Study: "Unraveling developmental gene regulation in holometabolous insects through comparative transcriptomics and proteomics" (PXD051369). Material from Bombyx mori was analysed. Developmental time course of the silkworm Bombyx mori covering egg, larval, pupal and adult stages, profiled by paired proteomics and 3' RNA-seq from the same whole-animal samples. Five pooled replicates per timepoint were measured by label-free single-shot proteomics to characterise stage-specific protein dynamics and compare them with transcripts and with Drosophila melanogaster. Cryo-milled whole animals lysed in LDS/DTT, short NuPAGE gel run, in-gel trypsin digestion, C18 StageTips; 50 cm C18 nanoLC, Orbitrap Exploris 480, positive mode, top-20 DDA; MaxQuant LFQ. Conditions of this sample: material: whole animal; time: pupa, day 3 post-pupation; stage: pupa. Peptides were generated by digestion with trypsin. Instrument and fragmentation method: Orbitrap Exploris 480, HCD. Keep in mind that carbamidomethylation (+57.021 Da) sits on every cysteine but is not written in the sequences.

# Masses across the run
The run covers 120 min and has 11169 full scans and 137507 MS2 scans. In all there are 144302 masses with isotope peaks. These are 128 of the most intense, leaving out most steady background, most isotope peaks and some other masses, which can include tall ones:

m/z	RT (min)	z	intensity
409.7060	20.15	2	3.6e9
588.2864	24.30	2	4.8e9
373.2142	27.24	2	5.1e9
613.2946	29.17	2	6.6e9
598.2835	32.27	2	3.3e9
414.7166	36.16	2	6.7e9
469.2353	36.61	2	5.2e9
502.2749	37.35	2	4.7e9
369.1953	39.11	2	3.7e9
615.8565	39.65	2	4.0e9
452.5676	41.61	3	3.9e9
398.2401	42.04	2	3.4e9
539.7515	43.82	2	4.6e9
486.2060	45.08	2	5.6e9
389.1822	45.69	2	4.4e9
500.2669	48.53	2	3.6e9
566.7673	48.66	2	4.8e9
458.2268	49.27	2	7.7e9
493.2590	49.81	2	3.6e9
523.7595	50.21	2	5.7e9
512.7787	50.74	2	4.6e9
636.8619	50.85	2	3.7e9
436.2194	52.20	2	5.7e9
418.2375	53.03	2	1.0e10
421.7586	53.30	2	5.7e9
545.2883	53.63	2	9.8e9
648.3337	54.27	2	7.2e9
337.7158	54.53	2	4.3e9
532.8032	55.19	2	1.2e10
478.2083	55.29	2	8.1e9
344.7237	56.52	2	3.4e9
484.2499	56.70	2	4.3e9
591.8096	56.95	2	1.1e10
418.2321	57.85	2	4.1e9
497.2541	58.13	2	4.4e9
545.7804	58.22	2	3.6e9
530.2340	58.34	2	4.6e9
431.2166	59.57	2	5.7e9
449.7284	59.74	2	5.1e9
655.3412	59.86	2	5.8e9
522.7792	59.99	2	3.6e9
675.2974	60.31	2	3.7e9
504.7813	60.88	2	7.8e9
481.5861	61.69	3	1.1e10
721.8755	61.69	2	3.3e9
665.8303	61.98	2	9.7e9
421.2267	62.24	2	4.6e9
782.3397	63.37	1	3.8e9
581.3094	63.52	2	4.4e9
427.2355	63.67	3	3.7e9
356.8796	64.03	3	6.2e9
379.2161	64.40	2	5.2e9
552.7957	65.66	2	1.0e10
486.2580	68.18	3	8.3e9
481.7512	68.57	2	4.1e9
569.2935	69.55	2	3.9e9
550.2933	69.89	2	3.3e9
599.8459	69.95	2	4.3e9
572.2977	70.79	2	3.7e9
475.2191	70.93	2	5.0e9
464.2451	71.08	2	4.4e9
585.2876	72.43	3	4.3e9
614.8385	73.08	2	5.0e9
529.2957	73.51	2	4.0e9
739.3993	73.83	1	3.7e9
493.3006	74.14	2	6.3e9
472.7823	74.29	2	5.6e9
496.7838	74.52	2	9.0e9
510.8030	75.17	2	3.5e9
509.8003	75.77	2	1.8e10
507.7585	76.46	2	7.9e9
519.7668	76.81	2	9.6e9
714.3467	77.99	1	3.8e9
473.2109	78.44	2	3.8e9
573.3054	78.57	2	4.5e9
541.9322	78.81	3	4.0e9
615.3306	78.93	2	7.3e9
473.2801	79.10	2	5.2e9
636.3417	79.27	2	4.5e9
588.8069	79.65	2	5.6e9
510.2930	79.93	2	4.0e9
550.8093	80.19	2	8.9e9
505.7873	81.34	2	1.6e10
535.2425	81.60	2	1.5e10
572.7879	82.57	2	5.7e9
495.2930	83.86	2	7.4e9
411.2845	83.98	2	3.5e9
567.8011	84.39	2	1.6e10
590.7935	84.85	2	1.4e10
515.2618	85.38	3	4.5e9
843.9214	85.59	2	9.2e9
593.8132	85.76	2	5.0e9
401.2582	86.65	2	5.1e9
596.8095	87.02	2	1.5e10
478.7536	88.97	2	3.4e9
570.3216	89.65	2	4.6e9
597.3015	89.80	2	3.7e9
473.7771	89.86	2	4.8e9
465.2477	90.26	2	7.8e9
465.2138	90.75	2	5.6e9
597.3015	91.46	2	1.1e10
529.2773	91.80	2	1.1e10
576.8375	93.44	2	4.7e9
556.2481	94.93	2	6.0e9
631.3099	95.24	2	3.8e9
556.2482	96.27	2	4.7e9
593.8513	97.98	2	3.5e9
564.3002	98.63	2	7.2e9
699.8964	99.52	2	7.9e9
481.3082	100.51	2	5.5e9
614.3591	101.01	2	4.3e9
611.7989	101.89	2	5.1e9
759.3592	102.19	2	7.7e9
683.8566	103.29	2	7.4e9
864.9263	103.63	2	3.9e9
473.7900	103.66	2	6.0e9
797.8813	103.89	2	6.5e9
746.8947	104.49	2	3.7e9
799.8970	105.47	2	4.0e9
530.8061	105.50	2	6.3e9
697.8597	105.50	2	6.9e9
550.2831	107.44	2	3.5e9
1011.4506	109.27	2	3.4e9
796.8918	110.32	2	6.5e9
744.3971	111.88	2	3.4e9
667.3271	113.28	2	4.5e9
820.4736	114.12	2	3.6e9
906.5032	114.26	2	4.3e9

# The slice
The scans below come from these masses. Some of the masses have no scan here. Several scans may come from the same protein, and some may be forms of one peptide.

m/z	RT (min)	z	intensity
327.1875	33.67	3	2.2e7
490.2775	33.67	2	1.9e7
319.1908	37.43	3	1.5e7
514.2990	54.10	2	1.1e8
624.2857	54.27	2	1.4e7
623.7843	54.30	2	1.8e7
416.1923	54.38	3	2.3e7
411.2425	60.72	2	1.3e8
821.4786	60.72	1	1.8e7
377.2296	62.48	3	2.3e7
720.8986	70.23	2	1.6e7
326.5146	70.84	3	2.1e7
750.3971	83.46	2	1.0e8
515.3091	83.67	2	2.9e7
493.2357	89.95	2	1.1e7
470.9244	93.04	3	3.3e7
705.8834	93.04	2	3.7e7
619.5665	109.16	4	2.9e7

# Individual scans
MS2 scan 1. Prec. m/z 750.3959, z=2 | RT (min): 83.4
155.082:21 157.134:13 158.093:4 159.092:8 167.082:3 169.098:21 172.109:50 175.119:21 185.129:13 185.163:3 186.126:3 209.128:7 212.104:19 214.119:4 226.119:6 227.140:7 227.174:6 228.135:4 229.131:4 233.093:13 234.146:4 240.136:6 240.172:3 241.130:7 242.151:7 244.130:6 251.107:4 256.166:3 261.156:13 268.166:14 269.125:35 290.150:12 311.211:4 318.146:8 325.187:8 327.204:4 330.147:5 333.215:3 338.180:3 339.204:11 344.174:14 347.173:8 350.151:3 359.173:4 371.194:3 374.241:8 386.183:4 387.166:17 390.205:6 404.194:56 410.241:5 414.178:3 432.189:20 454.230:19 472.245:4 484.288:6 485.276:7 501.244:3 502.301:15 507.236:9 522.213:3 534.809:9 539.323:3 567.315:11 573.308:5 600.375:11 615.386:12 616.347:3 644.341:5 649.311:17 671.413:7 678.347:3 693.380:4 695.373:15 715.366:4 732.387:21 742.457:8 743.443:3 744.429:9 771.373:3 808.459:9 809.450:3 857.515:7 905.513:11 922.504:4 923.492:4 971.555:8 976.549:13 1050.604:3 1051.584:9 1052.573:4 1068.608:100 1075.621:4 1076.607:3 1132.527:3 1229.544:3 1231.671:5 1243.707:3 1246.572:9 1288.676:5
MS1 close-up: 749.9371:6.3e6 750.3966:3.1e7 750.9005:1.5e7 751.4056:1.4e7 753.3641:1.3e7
Assigned peaks:
  212.104 b3
  241.130 a4
  244.130 y2-NH3
  261.156 y2
  269.125 b4
  318.146 int. PGY
  325.187 int. PNL
  371.194 int. EIQ
  374.241 y3
  404.194 a5
  414.178 b5-H2O
  432.189 b5
  454.230 int. PNLE
  484.288 y4-H2O
  485.276 y4-NH3
  502.301 y4
  534.809 y9++
  567.315 int. PNLEI
  615.386 y5
  693.380 y12++
  695.373 int. PNLEIQ
  744.429 y6
  857.515 y7
  971.555 y8
  1050.604 y9-H2O
  1051.584 y9-NH3
  1068.608 y9
  1231.671 y10
Peptide call: GGPGYPNLEIQLNK (prob. 99%)
From: Amine oxidase domain-containing protein (A0A8R2QVW2)
Apparently also in the isolation window: AIAPAVAYAAPAVVSK, charge 2, m/z 749.94; its peaks: b2 185.129, y2 234.146, b3 256.166, y3 333.215, y6 600.375, y7 671.413, y9 905.513, y10 976.549, y11 1075.621, y13 1243.707

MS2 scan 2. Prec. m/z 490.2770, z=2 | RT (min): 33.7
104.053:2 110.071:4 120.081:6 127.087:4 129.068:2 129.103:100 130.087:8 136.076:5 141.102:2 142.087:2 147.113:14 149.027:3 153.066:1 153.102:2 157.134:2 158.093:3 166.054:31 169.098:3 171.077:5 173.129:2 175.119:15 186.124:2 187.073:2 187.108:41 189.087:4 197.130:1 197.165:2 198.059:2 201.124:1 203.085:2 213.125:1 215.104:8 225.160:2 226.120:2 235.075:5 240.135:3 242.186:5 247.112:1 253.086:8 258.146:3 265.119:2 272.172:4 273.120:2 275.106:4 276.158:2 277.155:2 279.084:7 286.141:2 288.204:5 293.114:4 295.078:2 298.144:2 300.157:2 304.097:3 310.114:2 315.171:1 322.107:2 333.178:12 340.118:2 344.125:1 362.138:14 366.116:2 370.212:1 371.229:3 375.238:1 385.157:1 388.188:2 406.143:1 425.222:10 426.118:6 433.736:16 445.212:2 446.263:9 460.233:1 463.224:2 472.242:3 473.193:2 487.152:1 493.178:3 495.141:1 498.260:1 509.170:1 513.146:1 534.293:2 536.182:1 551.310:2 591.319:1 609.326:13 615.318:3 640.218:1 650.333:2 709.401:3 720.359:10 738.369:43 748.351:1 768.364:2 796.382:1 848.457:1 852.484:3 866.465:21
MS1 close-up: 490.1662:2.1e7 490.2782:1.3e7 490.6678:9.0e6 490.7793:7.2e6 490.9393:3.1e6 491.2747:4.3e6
Assigned peaks:
  129.103 y1-H2O
  130.087 y1-NH3
  136.076 Imm-Y
  147.113 y1
  225.160 b2-NH3
  242.186 b2
  258.146 y2-H2O
  276.158 y2
  300.157 int. LGE
  315.171 y3-H2O
  333.178 y3
  371.229 b3
  425.222 y7-NH3++
  433.736 y7++
  446.263 y4
  463.224 int. EYLG
  534.293 b4
  591.319 y5-H2O
  609.326 y5
  720.359 y6-H2O
  738.369 y6
  848.457 y7-H2O
  866.465 y7
Peptide call: IKEYLGEK (prob. 99%)
From: Amine oxidase domain-containing protein (A0A8R2QVW2)

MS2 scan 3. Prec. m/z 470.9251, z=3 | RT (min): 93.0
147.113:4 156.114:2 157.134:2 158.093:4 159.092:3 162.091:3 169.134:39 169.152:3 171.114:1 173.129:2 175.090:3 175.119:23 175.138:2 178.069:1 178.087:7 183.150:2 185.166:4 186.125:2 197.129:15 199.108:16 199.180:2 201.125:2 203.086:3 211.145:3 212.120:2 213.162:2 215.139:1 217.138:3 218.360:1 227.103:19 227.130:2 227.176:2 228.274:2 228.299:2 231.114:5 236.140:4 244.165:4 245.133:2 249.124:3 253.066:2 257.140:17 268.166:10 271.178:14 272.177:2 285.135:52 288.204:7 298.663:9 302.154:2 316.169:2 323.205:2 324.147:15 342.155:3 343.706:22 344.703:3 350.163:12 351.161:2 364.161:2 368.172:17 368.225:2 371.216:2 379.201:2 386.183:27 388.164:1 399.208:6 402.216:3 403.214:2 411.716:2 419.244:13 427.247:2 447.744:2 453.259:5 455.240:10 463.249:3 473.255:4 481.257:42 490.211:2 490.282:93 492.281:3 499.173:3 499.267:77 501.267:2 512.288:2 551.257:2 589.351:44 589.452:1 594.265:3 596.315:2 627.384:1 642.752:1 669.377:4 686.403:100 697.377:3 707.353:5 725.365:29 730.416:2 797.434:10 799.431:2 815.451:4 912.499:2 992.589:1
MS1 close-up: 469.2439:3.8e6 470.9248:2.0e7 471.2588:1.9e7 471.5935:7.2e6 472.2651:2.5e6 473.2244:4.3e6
Assigned peaks:
  158.093 y1-NH3
  169.134 int. PV-CO
  171.114 int. VA
  175.090 int. AM-CO
  175.119 y1
  183.150 int. IP-CO
  197.129 int. PV
  199.108 int. PE-CO
  203.086 int. AM
  211.145 int. IP
  215.139 int. TI
  217.138 int. MI-CO
  227.103 int. PE
  231.114 int. FT-H2O
  245.133 int. MI
  249.124 int. FT
  257.140 a2
  268.166 int. PVA
  271.178 y2-NH3
  285.135 b2
  288.204 y2
  298.663 b5++
  302.154 int. VAM
  316.169 int. AMI
  343.706 y6++
  368.172 b3-H2O
  386.183 b3
  399.208 int. PVAM
  402.216 y3-NH3
  411.716 b7++
  419.244 y3
  447.744 y8-H2O++
  473.255 y4-NH3
  481.257 b4-H2O
  490.282 y4
  499.267 b4
  512.288 int. PVAMI
  589.351 y5
  596.315 b5
  669.377 y6-NH3
  686.403 y6
  707.353 b6-H2O
  725.365 b6
  797.434 y7-H2O
  815.451 y7
  912.499 y8
Peptide call: HFTIPEPVAMIR (prob. 99%)
From: Amine oxidase domain-containing protein (A0A8R2QVW2)

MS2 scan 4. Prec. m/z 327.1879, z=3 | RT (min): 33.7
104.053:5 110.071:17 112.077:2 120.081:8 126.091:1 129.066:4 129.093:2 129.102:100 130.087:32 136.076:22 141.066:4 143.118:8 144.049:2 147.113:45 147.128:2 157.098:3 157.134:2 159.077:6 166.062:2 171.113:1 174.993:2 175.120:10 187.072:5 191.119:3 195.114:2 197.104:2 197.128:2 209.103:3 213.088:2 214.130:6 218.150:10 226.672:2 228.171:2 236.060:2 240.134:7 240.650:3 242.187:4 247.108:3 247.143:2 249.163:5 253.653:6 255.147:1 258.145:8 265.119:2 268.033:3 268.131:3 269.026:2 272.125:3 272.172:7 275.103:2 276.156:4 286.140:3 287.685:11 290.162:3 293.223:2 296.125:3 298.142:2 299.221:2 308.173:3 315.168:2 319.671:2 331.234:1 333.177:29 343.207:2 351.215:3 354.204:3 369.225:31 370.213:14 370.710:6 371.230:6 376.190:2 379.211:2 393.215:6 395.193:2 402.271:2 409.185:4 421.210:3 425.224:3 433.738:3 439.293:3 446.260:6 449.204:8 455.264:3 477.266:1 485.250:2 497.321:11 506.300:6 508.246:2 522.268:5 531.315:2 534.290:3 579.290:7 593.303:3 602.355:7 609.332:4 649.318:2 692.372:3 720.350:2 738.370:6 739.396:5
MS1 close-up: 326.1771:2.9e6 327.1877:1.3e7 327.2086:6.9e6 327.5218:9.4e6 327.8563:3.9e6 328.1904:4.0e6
Same neutral mass as scan 2, at another charge and at about the same time. The peaks in common include that scan's b4, y1, y2, y3, y4, y5, y6 and y7++.
Assigned peaks:
  129.102 y1-H2O
  130.087 y1-NH3
  136.076 Imm-Y
  147.113 y1
  242.187 b2
  258.145 y2-H2O
  276.156 y2
  315.168 y3-H2O
  333.177 y3
  354.204 b3-NH3
  371.230 b3
  421.210 int. KEY
  425.224 y7-NH3++
  433.738 y7++
  446.260 y4
  506.300 a4
  534.290 b4
  609.332 y5
  720.350 y6-H2O
  738.370 y6
Peptide call: IKEYLGEK (prob. 99%)
From: Amine oxidase domain-containing protein (A0A8R2QVW2)

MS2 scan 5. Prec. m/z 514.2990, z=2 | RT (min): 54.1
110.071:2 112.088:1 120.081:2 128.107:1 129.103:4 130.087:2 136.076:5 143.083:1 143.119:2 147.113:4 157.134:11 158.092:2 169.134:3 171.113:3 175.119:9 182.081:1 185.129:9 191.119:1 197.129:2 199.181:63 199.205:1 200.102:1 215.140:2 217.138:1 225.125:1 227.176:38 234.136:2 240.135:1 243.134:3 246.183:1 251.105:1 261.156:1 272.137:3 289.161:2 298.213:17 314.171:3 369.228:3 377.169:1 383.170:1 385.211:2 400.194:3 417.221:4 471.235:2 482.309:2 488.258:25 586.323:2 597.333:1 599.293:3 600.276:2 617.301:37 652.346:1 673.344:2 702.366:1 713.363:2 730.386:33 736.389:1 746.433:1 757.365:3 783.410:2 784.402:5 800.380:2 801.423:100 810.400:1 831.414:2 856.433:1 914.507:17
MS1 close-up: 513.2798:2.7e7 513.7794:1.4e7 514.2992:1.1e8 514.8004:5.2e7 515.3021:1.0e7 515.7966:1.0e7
Assigned peaks:
  112.088 Imm-R-NH3
  157.134 int. LA-CO
  158.092 y1-NH3
  175.119 y1
  185.129 int. LA
  199.181 a2
  200.102 int. AQ
  215.140 int. LE-CO
  225.125 int. LE-H2O
  227.176 b2
  243.134 int. LE
  272.137 y2-NH3
  289.161 y2
  298.213 b3
  314.171 int. ALE
  385.211 int. ALEA
  400.194 y3-NH3
  417.221 y3
  471.235 y4-NH3
  488.258 y4
  599.293 y5-H2O
  600.276 y5-NH3
  617.301 y5
  713.363 y6-NH3
  730.386 y6
  783.410 y7-H2O
  784.402 y7-NH3
  801.423 y7
  914.507 y8
Peptide call: ILALEAQNR (prob. 99%)
From: Amine oxidase domain-containing protein (A0A8R2QVW2)

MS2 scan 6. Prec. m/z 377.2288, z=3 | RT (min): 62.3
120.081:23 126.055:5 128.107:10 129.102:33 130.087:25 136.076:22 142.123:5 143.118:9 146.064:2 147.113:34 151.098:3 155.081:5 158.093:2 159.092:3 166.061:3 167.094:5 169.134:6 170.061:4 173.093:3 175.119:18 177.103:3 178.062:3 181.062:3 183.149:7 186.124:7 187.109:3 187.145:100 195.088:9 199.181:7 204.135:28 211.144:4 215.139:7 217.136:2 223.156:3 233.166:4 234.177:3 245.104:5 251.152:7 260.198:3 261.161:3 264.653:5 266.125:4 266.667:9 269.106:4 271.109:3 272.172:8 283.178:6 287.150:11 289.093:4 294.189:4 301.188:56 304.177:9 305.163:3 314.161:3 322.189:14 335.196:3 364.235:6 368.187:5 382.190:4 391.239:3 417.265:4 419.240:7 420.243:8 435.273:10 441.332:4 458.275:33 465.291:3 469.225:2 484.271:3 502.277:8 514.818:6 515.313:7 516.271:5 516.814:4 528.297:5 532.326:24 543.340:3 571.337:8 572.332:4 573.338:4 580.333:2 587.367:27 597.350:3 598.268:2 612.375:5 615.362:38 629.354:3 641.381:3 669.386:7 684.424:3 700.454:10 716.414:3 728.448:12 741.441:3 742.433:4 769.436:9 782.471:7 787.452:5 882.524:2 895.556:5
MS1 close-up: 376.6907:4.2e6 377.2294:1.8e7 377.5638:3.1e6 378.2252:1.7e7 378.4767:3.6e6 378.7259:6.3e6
Assigned peaks:
  120.081 Imm-F
  129.102 y1-H2O
  130.087 y1-NH3
  147.113 y1
  151.098 y3++
  155.081 int. PG
  183.149 int. LP-CO
  186.124 y2-H2O
  187.109 y2-NH3
  187.145 a2
  204.135 y2
  211.144 int. LP
  215.139 b2
  233.166 int. LF-CO
  261.161 int. LF
  283.178 y3-H2O
  301.188 y3
  304.177 int. FR
  417.265 int. LFR
  458.275 y8++
  502.277 int. FRPT
  514.818 y9++
  587.367 a5
  597.350 b5-H2O
  612.375 y6
  615.362 b5
  716.414 b6
Peptide call: TLFRPTLPGK (prob. 99%)
From: a variant or close relative of Amine oxidase domain-containing protein (A0A8R2QVW2)
Apparently also in the isolation window: VGHALHLLHPIFR, charge 4, m/z 378.23; its peaks: y1 175.119, y2 322.189, y3 435.273, y4 532.326, y5 669.386, y6 782.471, y7 895.556

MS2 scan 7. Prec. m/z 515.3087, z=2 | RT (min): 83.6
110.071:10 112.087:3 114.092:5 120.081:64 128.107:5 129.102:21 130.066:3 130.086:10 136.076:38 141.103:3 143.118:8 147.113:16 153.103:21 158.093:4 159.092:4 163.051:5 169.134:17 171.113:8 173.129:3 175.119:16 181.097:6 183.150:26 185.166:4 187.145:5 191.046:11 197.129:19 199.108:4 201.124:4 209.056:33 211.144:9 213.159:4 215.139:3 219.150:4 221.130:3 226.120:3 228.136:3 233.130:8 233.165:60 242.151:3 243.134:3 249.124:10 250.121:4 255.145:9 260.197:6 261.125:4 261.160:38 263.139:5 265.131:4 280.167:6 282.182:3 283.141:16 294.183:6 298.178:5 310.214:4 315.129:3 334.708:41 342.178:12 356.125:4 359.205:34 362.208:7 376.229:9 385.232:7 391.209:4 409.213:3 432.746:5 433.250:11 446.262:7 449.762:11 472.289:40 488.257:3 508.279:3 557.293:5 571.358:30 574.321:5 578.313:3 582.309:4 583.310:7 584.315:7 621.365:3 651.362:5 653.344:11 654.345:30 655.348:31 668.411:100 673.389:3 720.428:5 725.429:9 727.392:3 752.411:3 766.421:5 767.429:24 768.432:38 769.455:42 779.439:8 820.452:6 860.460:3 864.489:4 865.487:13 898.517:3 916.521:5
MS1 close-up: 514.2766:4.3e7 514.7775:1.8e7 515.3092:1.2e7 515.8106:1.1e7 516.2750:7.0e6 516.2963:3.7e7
Assigned peaks:
  112.087 Imm-R-NH3
  120.081 Imm-F
  158.093 y1-NH3
  169.134 int. PV-CO
  171.113 int. TP-CO
  175.119 y1
  181.097 int. TP-H2O
  183.150 int. LP-CO
  185.166 int. VL-CO
  197.129 int. PV
  199.108 int. TP
  211.144 int. LP
  213.159 int. VL
  221.130 int. FT-CO
  228.136 y4-NH3++
  233.165 a2
  249.124 int. FT
  261.160 b2
  280.167 int. TPV-H2O
  298.178 int. TPV
  310.214 int. PVL
  334.708 y6++
  342.178 y3-NH3
  359.205 y3
  362.208 b3
  376.229 y7-H2O++
  385.232 y7++
  449.762 y8-H2O++
  472.289 y4
  571.358 y5
  668.411 y6
  769.455 y7
  898.517 y8-H2O
  916.521 y8
Peptide call: LFTPVLPSR (prob. 99%)
From: a variant or close relative of Amine oxidase domain-containing protein (A0A8R2QVW2)

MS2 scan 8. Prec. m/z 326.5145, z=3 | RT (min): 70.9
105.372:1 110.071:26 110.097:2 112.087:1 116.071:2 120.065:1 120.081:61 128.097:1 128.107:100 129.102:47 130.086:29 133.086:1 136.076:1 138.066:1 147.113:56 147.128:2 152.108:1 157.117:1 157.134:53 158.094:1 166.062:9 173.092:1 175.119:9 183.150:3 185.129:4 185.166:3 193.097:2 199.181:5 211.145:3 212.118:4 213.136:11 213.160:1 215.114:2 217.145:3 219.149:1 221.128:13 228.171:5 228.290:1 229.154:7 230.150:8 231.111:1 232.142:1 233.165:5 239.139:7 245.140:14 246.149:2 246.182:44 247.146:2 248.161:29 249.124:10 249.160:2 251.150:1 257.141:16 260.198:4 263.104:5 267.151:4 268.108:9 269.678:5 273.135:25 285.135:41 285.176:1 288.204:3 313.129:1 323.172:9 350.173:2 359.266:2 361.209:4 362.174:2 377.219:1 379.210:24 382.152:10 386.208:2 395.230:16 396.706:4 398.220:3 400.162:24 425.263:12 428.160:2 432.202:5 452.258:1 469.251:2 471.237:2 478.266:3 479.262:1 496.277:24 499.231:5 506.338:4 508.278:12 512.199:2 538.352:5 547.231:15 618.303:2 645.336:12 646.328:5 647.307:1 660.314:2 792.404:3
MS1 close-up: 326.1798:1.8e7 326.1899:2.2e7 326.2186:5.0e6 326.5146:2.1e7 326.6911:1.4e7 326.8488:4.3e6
Assigned peaks:
  110.071 Imm-H
  120.081 Imm-F
  129.102 y1-H2O
  130.086 y1-NH3
  147.113 y1
  157.134 a2
  185.129 b2
  228.171 y2-H2O
  229.154 y2-NH3
  246.182 y2
  323.172 y5++
  361.209 y3
  362.174 int. FDV
  396.706 y6++
  398.220 int. IFH
  400.162 int. HFD
  432.202 int. FHF
  469.251 b4
  499.231 int. HFDV
  508.278 y4
  547.231 int. FHFD
  645.336 y5
  792.404 y6
Peptide call: AIFHFDVK picked at isotope +1 (prob. 99%)
From: Amine oxidase domain-containing protein (A0A8R2QVW2)

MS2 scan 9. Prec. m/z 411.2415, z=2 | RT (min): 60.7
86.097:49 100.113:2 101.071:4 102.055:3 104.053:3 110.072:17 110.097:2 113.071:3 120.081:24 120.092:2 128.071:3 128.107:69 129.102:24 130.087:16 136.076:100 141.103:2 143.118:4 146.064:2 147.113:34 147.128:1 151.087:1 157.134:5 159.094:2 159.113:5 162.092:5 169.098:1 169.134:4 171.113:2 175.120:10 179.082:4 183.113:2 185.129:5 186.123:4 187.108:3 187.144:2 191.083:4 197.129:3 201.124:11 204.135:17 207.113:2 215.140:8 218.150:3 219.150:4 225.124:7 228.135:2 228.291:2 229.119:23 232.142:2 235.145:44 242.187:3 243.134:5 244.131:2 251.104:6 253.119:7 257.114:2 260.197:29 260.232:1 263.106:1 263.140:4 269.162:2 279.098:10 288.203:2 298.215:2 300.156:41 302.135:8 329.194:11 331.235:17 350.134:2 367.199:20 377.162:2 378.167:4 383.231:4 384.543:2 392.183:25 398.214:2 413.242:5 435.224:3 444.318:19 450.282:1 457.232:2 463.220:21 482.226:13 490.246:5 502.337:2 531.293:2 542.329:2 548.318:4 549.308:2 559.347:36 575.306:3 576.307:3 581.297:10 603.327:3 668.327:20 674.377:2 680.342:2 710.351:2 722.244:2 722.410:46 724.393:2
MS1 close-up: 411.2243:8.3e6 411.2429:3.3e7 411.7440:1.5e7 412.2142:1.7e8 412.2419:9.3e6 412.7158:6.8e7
Assigned peaks:
  86.097 Imm-L/I
  129.102 y1-H2O
  130.087 y1-NH3
  136.076 Imm-Y
  147.113 y1
  157.134 int. LA-CO
  185.129 int. LA
  201.124 int. DL-CO
  229.119 int. DL
  235.145 a2
  242.187 y2-H2O
  251.104 int. YD-CO
  260.197 y2
  263.140 b2
  279.098 int. YD
  298.215 int. LAI
  300.156 int. DLA
  331.235 y3
  378.167 b3
  392.183 int. YDL
  413.242 int. DLAI
  444.318 y4
  463.220 int. YDLA
  559.347 y5
  722.410 y6
Peptide call: VYDLAIK (prob. 99%)
From: Amine oxidase domain-containing protein (A0A8R2QVW2)

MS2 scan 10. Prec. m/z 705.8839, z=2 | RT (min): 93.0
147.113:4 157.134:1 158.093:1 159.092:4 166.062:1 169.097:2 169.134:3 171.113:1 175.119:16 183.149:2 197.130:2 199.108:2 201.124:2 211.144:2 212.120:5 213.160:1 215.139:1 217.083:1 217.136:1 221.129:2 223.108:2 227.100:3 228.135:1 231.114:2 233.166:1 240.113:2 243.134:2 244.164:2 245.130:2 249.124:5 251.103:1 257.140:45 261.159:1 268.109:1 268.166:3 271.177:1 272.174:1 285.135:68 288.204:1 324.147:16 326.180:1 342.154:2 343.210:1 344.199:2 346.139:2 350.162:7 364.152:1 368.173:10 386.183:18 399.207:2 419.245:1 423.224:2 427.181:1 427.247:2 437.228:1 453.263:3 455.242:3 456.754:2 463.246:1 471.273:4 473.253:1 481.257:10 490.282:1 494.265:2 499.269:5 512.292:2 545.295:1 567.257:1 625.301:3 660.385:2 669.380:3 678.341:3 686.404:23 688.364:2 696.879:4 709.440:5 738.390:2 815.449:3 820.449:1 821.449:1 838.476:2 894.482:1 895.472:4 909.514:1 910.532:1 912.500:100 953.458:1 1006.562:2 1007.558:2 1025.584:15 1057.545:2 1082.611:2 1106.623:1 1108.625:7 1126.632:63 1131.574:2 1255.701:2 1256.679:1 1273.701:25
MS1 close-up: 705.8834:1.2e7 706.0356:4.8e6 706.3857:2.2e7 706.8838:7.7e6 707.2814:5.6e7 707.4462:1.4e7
Same neutral mass as scan 3, in a different charge state and at about the same time. Shared peaks include scan 3's b4, y1, y2, y3, y4, y6, y7 and y8.
Assigned peaks:
  158.093 y1-NH3
  169.134 int. PV-CO
  171.113 int. VA
  175.119 y1
  183.149 int. IP-CO
  197.130 int. PV
  211.144 int. IP
  215.139 int. TI
  217.136 int. MI-CO
  221.129 int. FT-CO
  231.114 int. FT-H2O
  245.130 int. MI
  249.124 int. FT
  257.140 a2
  268.166 int. PVA
  271.177 y2-NH3
  285.135 b2
  288.204 y2
  368.173 b3-H2O
  386.183 b3
  399.207 int. PVAM
  419.245 y3
  423.224 int. PEPV
  456.754 y8++
  471.273 a4
  473.253 y4-NH3
  481.257 b4-H2O
  490.282 y4
  494.265 int. PEPVA
  499.269 b4
  512.292 int. PVAMI
  625.301 int. PEPVAM
  669.380 y6-NH3
  686.404 y6
  696.879 prec-H2O++
  815.449 y7
  894.482 y8-H2O
  895.472 y8-NH3
  912.500 y8
  1025.584 y9
  1108.625 y10-H2O
  1126.632 y10
  1255.701 y11-H2O
  1256.679 y11-NH3
  1273.701 y11
Peptide call: HFTIPEPVAMIR (prob. 99%)
From: Amine oxidase domain-containing protein (A0A8R2QVW2)

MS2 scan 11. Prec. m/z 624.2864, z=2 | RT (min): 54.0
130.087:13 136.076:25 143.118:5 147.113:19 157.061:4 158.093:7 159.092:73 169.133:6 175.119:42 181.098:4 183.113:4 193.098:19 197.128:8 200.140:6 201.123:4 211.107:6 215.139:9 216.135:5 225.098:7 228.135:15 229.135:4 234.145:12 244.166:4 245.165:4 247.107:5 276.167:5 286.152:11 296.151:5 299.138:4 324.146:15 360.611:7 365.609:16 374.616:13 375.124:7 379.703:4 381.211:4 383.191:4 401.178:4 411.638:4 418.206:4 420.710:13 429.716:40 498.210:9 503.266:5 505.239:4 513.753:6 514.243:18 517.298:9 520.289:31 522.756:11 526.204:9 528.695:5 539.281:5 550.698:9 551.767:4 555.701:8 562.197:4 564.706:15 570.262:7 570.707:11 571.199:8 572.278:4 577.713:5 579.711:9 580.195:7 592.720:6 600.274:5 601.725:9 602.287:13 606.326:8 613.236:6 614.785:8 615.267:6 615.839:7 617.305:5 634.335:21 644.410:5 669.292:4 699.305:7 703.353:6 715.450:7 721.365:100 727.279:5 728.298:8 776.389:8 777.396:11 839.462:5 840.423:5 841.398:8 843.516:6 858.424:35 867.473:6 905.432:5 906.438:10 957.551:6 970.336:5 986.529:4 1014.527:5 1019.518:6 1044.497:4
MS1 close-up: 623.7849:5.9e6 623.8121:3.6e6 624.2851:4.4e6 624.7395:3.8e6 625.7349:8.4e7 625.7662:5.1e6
Assigned peaks:
  158.093 y1-NH3
  159.092 Imm-W
  175.119 y1
  225.098 int. HS
  276.167 y2
  296.151 int. WH-CO
  299.138 int. SNP
  324.146 int. WH
  420.710 y7-H2O++
  429.716 y7++
  498.210 a4
  503.266 y4-NH3
  513.753 y8-H2O++
  514.243 y8-NH3++
  520.289 y4
  522.756 y8++
  526.204 b4
  613.236 b5
  614.785 prec-H2O++
  615.267 prec-NH3++
  617.305 y5-NH3
  634.335 y5
  703.353 y6-H2O
  721.365 y6
  727.279 b6
  841.398 y7-NH3
  858.424 y7
  1044.497 y8
Peptide call: SDWHSNPFTR picked at isotope +1 (prob. 99%)
From: Amine oxidase domain-containing protein (A0A8R2QVW2)

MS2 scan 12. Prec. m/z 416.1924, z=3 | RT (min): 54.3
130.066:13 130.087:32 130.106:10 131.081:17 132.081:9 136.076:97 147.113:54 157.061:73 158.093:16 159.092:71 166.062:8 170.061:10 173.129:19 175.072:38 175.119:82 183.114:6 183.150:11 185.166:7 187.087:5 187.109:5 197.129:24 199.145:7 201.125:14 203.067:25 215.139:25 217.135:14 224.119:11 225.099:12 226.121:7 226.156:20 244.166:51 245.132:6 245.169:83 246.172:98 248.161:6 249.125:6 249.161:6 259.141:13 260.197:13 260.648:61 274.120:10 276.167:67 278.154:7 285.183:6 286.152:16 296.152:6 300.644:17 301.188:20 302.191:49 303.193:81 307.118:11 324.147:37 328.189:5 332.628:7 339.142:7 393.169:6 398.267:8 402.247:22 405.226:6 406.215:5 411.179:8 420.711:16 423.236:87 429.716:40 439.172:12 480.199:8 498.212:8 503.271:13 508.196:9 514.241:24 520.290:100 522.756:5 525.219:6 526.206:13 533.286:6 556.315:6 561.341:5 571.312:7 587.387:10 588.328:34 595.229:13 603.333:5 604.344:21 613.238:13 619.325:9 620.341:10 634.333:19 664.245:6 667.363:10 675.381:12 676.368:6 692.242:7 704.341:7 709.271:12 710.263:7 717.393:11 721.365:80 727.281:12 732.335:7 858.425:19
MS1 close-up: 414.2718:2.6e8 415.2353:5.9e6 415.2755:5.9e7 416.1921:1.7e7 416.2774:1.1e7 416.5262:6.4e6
Assigned peaks:
  158.093 y1-NH3
  159.092 Imm-W
  175.072 a2
  175.119 y1
  203.067 b2
  225.099 int. HS
  249.125 int. FT
  259.141 y2-NH3
  260.648 y4++
  276.167 y2
  296.152 int. WH-CO
  324.147 int. WH
  339.142 int. HSN
  393.169 int. WHS-H2O
  405.226 y3-H2O
  411.179 int. WHS
  420.711 y7-H2O++
  423.236 y3
  429.716 y7++
  439.172 int. DWH
  498.212 a4
  508.196 b4-H2O
  514.241 y8-NH3++
  520.290 y4
  522.756 y8++
  525.219 int. WHSN
  526.206 b4
  595.229 b5-H2O
  613.238 b5
  634.333 y5
  704.341 y6-NH3
  709.271 b6-H2O
  721.365 y6
  727.281 b6
  858.425 y7
Peptide call: SDWHSNPFTR (prob. 99%)
From: Amine oxidase domain-containing protein (A0A8R2QVW2)

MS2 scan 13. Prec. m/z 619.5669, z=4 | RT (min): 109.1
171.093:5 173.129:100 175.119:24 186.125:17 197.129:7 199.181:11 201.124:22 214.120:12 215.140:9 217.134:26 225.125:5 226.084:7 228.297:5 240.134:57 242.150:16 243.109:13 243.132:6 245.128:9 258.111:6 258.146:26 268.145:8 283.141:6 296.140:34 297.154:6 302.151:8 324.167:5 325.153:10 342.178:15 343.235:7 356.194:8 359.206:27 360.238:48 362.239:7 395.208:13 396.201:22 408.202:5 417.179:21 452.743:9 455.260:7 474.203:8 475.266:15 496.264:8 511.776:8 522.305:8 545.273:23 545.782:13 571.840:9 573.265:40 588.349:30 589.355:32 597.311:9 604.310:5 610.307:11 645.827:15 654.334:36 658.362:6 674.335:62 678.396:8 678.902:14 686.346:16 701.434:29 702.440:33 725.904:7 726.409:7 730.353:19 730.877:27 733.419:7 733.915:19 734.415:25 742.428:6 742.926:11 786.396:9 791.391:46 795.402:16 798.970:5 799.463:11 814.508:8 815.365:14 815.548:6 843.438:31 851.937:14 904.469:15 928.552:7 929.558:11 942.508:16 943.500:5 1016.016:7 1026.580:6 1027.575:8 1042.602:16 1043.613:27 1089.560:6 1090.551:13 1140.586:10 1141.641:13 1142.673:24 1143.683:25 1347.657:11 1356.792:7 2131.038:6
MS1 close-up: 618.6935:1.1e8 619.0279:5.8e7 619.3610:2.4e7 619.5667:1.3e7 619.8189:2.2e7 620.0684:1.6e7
Assigned peaks:
  173.129 a2
  175.119 y1
  201.124 b2
  242.150 int. LGA
  245.128 y2-NH3
  258.111 int. GAE
  302.151 int. PFG
  342.178 y3-NH3
  359.206 y3
  396.201 y7++
  417.179 int. PFGD
  452.743 y8++
  474.203 int. PFGDG
  496.264 y4
  545.273 y20++++
  545.782 y9++
  573.265 int. PFGDGV
  597.311 y5
  610.307 y10++
  645.827 y11++
  654.334 y6
  674.335 y12++
  730.877 y13++
  786.396 y14-H2O++
  791.391 y7
  795.402 y14++
  843.438 y15-NH3++
  851.937 y15++
  904.469 y8
  1016.016 y19++
  1089.560 y20++
  1090.551 y9
  1347.657 y12
Peptide call: TVPFGDGVIELGAEWIHGTHPSR (prob. 99%)
From: Amine oxidase domain-containing protein (A0A8R2QVW2)

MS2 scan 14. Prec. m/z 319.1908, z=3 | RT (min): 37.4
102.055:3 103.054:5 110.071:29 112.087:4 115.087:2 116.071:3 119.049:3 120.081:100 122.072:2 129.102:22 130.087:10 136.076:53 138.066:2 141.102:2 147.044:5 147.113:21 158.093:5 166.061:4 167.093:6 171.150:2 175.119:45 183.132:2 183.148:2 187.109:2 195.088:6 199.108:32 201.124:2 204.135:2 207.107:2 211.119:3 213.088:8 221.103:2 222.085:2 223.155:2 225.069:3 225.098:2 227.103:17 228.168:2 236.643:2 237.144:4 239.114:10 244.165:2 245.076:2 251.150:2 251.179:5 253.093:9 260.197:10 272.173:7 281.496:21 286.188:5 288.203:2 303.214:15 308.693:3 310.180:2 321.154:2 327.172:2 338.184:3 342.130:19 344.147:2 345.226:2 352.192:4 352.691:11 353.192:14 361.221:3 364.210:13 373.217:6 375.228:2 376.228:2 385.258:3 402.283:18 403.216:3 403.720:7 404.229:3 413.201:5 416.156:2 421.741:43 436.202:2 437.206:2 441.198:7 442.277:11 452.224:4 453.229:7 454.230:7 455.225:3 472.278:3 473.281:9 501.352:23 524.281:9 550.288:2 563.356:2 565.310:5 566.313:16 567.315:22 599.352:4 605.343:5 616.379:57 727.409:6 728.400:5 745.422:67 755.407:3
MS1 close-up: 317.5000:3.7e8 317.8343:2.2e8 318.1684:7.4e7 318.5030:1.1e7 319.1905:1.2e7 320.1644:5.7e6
Assigned peaks:
  102.055 Imm-E
  112.087 Imm-R-NH3
  158.093 y1-NH3
  175.119 y1
  183.148 a2
  251.179 y4++
  281.496 y7+++
  286.188 y2-NH3
  303.214 y2
  308.693 y5++
  342.130 int. PED
  344.147 int. EDV
  364.210 y6-H2O++
  373.217 y6++
  385.258 y3-NH3
  402.283 y3
  421.741 y7++
  437.206 b4-H2O
  441.198 int. PEDV
  501.352 y4
  599.352 y5-NH3
  616.379 y5
  727.409 y6-H2O
  728.400 y6-NH3
  745.422 y6
Peptide call: LPEDVVKR (prob. 99%)
From: Amine oxidase domain-containing protein (A0A8R2QVW2)

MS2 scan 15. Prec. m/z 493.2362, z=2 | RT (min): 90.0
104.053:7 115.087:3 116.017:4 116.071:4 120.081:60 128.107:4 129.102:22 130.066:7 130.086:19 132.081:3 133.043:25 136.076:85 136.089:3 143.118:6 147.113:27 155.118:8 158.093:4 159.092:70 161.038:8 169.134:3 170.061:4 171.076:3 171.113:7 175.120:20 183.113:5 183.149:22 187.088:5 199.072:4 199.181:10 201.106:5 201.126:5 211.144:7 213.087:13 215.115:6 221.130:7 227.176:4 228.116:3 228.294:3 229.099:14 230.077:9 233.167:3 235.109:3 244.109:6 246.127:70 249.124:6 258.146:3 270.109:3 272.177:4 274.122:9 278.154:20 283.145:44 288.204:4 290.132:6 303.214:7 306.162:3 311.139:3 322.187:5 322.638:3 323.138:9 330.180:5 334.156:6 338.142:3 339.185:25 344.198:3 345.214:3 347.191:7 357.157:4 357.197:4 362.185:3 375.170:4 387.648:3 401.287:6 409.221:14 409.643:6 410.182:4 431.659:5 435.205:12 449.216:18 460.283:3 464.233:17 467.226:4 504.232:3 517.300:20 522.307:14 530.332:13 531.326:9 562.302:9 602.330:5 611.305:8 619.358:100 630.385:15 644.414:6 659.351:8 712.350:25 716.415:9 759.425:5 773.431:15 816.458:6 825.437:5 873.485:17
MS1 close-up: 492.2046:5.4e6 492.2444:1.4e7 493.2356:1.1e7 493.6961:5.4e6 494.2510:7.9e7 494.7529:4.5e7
Assigned peaks:
  104.053 Imm-M
  120.081 Imm-F
  129.102 y1-H2O
  130.086 y1-NH3
  133.043 a1
  147.113 y1
  159.092 Imm-W
  246.127 a2
  274.122 b2
  278.154 y2
  357.157 b3-H2O
  375.170 b3
  435.205 int. TFW
  464.233 y3
  504.232 b4-H2O
  611.305 y4
  712.350 y5
  825.437 y6
Peptide call: CLTFWMK (prob. 99%)
From: Amine oxidase domain-containing protein (A0A8R2QVW2)

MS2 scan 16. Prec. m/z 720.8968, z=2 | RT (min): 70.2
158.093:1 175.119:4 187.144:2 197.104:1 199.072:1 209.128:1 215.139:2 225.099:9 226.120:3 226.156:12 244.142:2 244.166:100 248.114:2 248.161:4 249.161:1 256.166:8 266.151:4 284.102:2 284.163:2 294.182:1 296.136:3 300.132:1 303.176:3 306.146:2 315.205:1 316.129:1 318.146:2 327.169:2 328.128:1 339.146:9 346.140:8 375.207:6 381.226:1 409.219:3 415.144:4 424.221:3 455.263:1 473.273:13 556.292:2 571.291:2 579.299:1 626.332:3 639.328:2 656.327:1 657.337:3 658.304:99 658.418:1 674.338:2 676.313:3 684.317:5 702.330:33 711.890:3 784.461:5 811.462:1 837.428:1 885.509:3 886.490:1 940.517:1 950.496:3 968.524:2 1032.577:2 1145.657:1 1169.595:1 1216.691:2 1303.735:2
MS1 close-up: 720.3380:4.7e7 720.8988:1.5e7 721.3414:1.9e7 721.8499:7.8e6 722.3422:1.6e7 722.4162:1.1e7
Assigned peaks:
  197.104 a2
  225.099 b2
  248.161 y2
  296.136 b3
  381.226 a4
  409.219 b4
  455.263 y4-H2O
  473.273 y4
  556.292 b5
  639.328 b6-H2O
  657.337 b6
  711.890 prec-H2O++
  784.461 y7
  837.428 b8-H2O
  885.509 y8
  968.524 b9
  1032.577 y9
  1145.657 y10
  1216.691 y11
  1303.735 y12
Peptide call: HSALFTPTLPQTK (prob. 99%)
From: Amine oxidase domain-containing protein (A0A8R2QVW2)

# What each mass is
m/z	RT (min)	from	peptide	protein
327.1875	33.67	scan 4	IKEYLGEK	Amine oxidase domain-containing protein (A0A8R2QVW2)
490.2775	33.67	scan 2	IKEYLGEK	Amine oxidase domain-containing protein (A0A8R2QVW2)
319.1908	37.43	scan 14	LPEDVVKR	Amine oxidase domain-containing protein (A0A8R2QVW2)
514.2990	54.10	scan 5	ILALEAQNR	Amine oxidase domain-containing protein (A0A8R2QVW2)
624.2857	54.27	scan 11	SDWHSNPFTR picked at isotope +1	Amine oxidase domain-containing protein (A0A8R2QVW2)
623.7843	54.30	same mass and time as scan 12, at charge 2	SDWHSNPFTR	Amine oxidase domain-containing protein (A0A8R2QVW2)
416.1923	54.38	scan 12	SDWHSNPFTR	Amine oxidase domain-containing protein (A0A8R2QVW2)
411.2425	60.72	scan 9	VYDLAIK	Amine oxidase domain-containing protein (A0A8R2QVW2)
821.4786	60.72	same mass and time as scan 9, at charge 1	VYDLAIK	Amine oxidase domain-containing protein (A0A8R2QVW2)
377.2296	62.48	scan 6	TLFRPTLPGK	a variant or close relative of Amine oxidase domain-containing protein (A0A8R2QVW2)
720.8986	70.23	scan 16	HSALFTPTLPQTK	Amine oxidase domain-containing protein (A0A8R2QVW2)
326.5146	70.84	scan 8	AIFHFDVK picked at isotope +1	Amine oxidase domain-containing protein (A0A8R2QVW2)
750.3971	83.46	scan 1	GGPGYPNLEIQLNK	Amine oxidase domain-containing protein (A0A8R2QVW2)
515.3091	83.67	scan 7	LFTPVLPSR	a variant or close relative of Amine oxidase domain-containing protein (A0A8R2QVW2)
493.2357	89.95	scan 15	CLTFWMK	Amine oxidase domain-containing protein (A0A8R2QVW2)
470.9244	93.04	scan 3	HFTIPEPVAMIR	Amine oxidase domain-containing protein (A0A8R2QVW2)
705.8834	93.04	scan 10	HFTIPEPVAMIR	Amine oxidase domain-containing protein (A0A8R2QVW2)
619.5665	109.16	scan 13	TVPFGDGVIELGAEWIHGTHPSR	Amine oxidase domain-containing protein (A0A8R2QVW2)

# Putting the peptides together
- Scans 1, 2, 3, 4, 5, 6, 7, 8, 9, 10, 11, 12, 13, 14, 15 and 16: 13 peptides of Amine oxidase domain-containing protein (A0A8R2QVW2) or of its close relatives.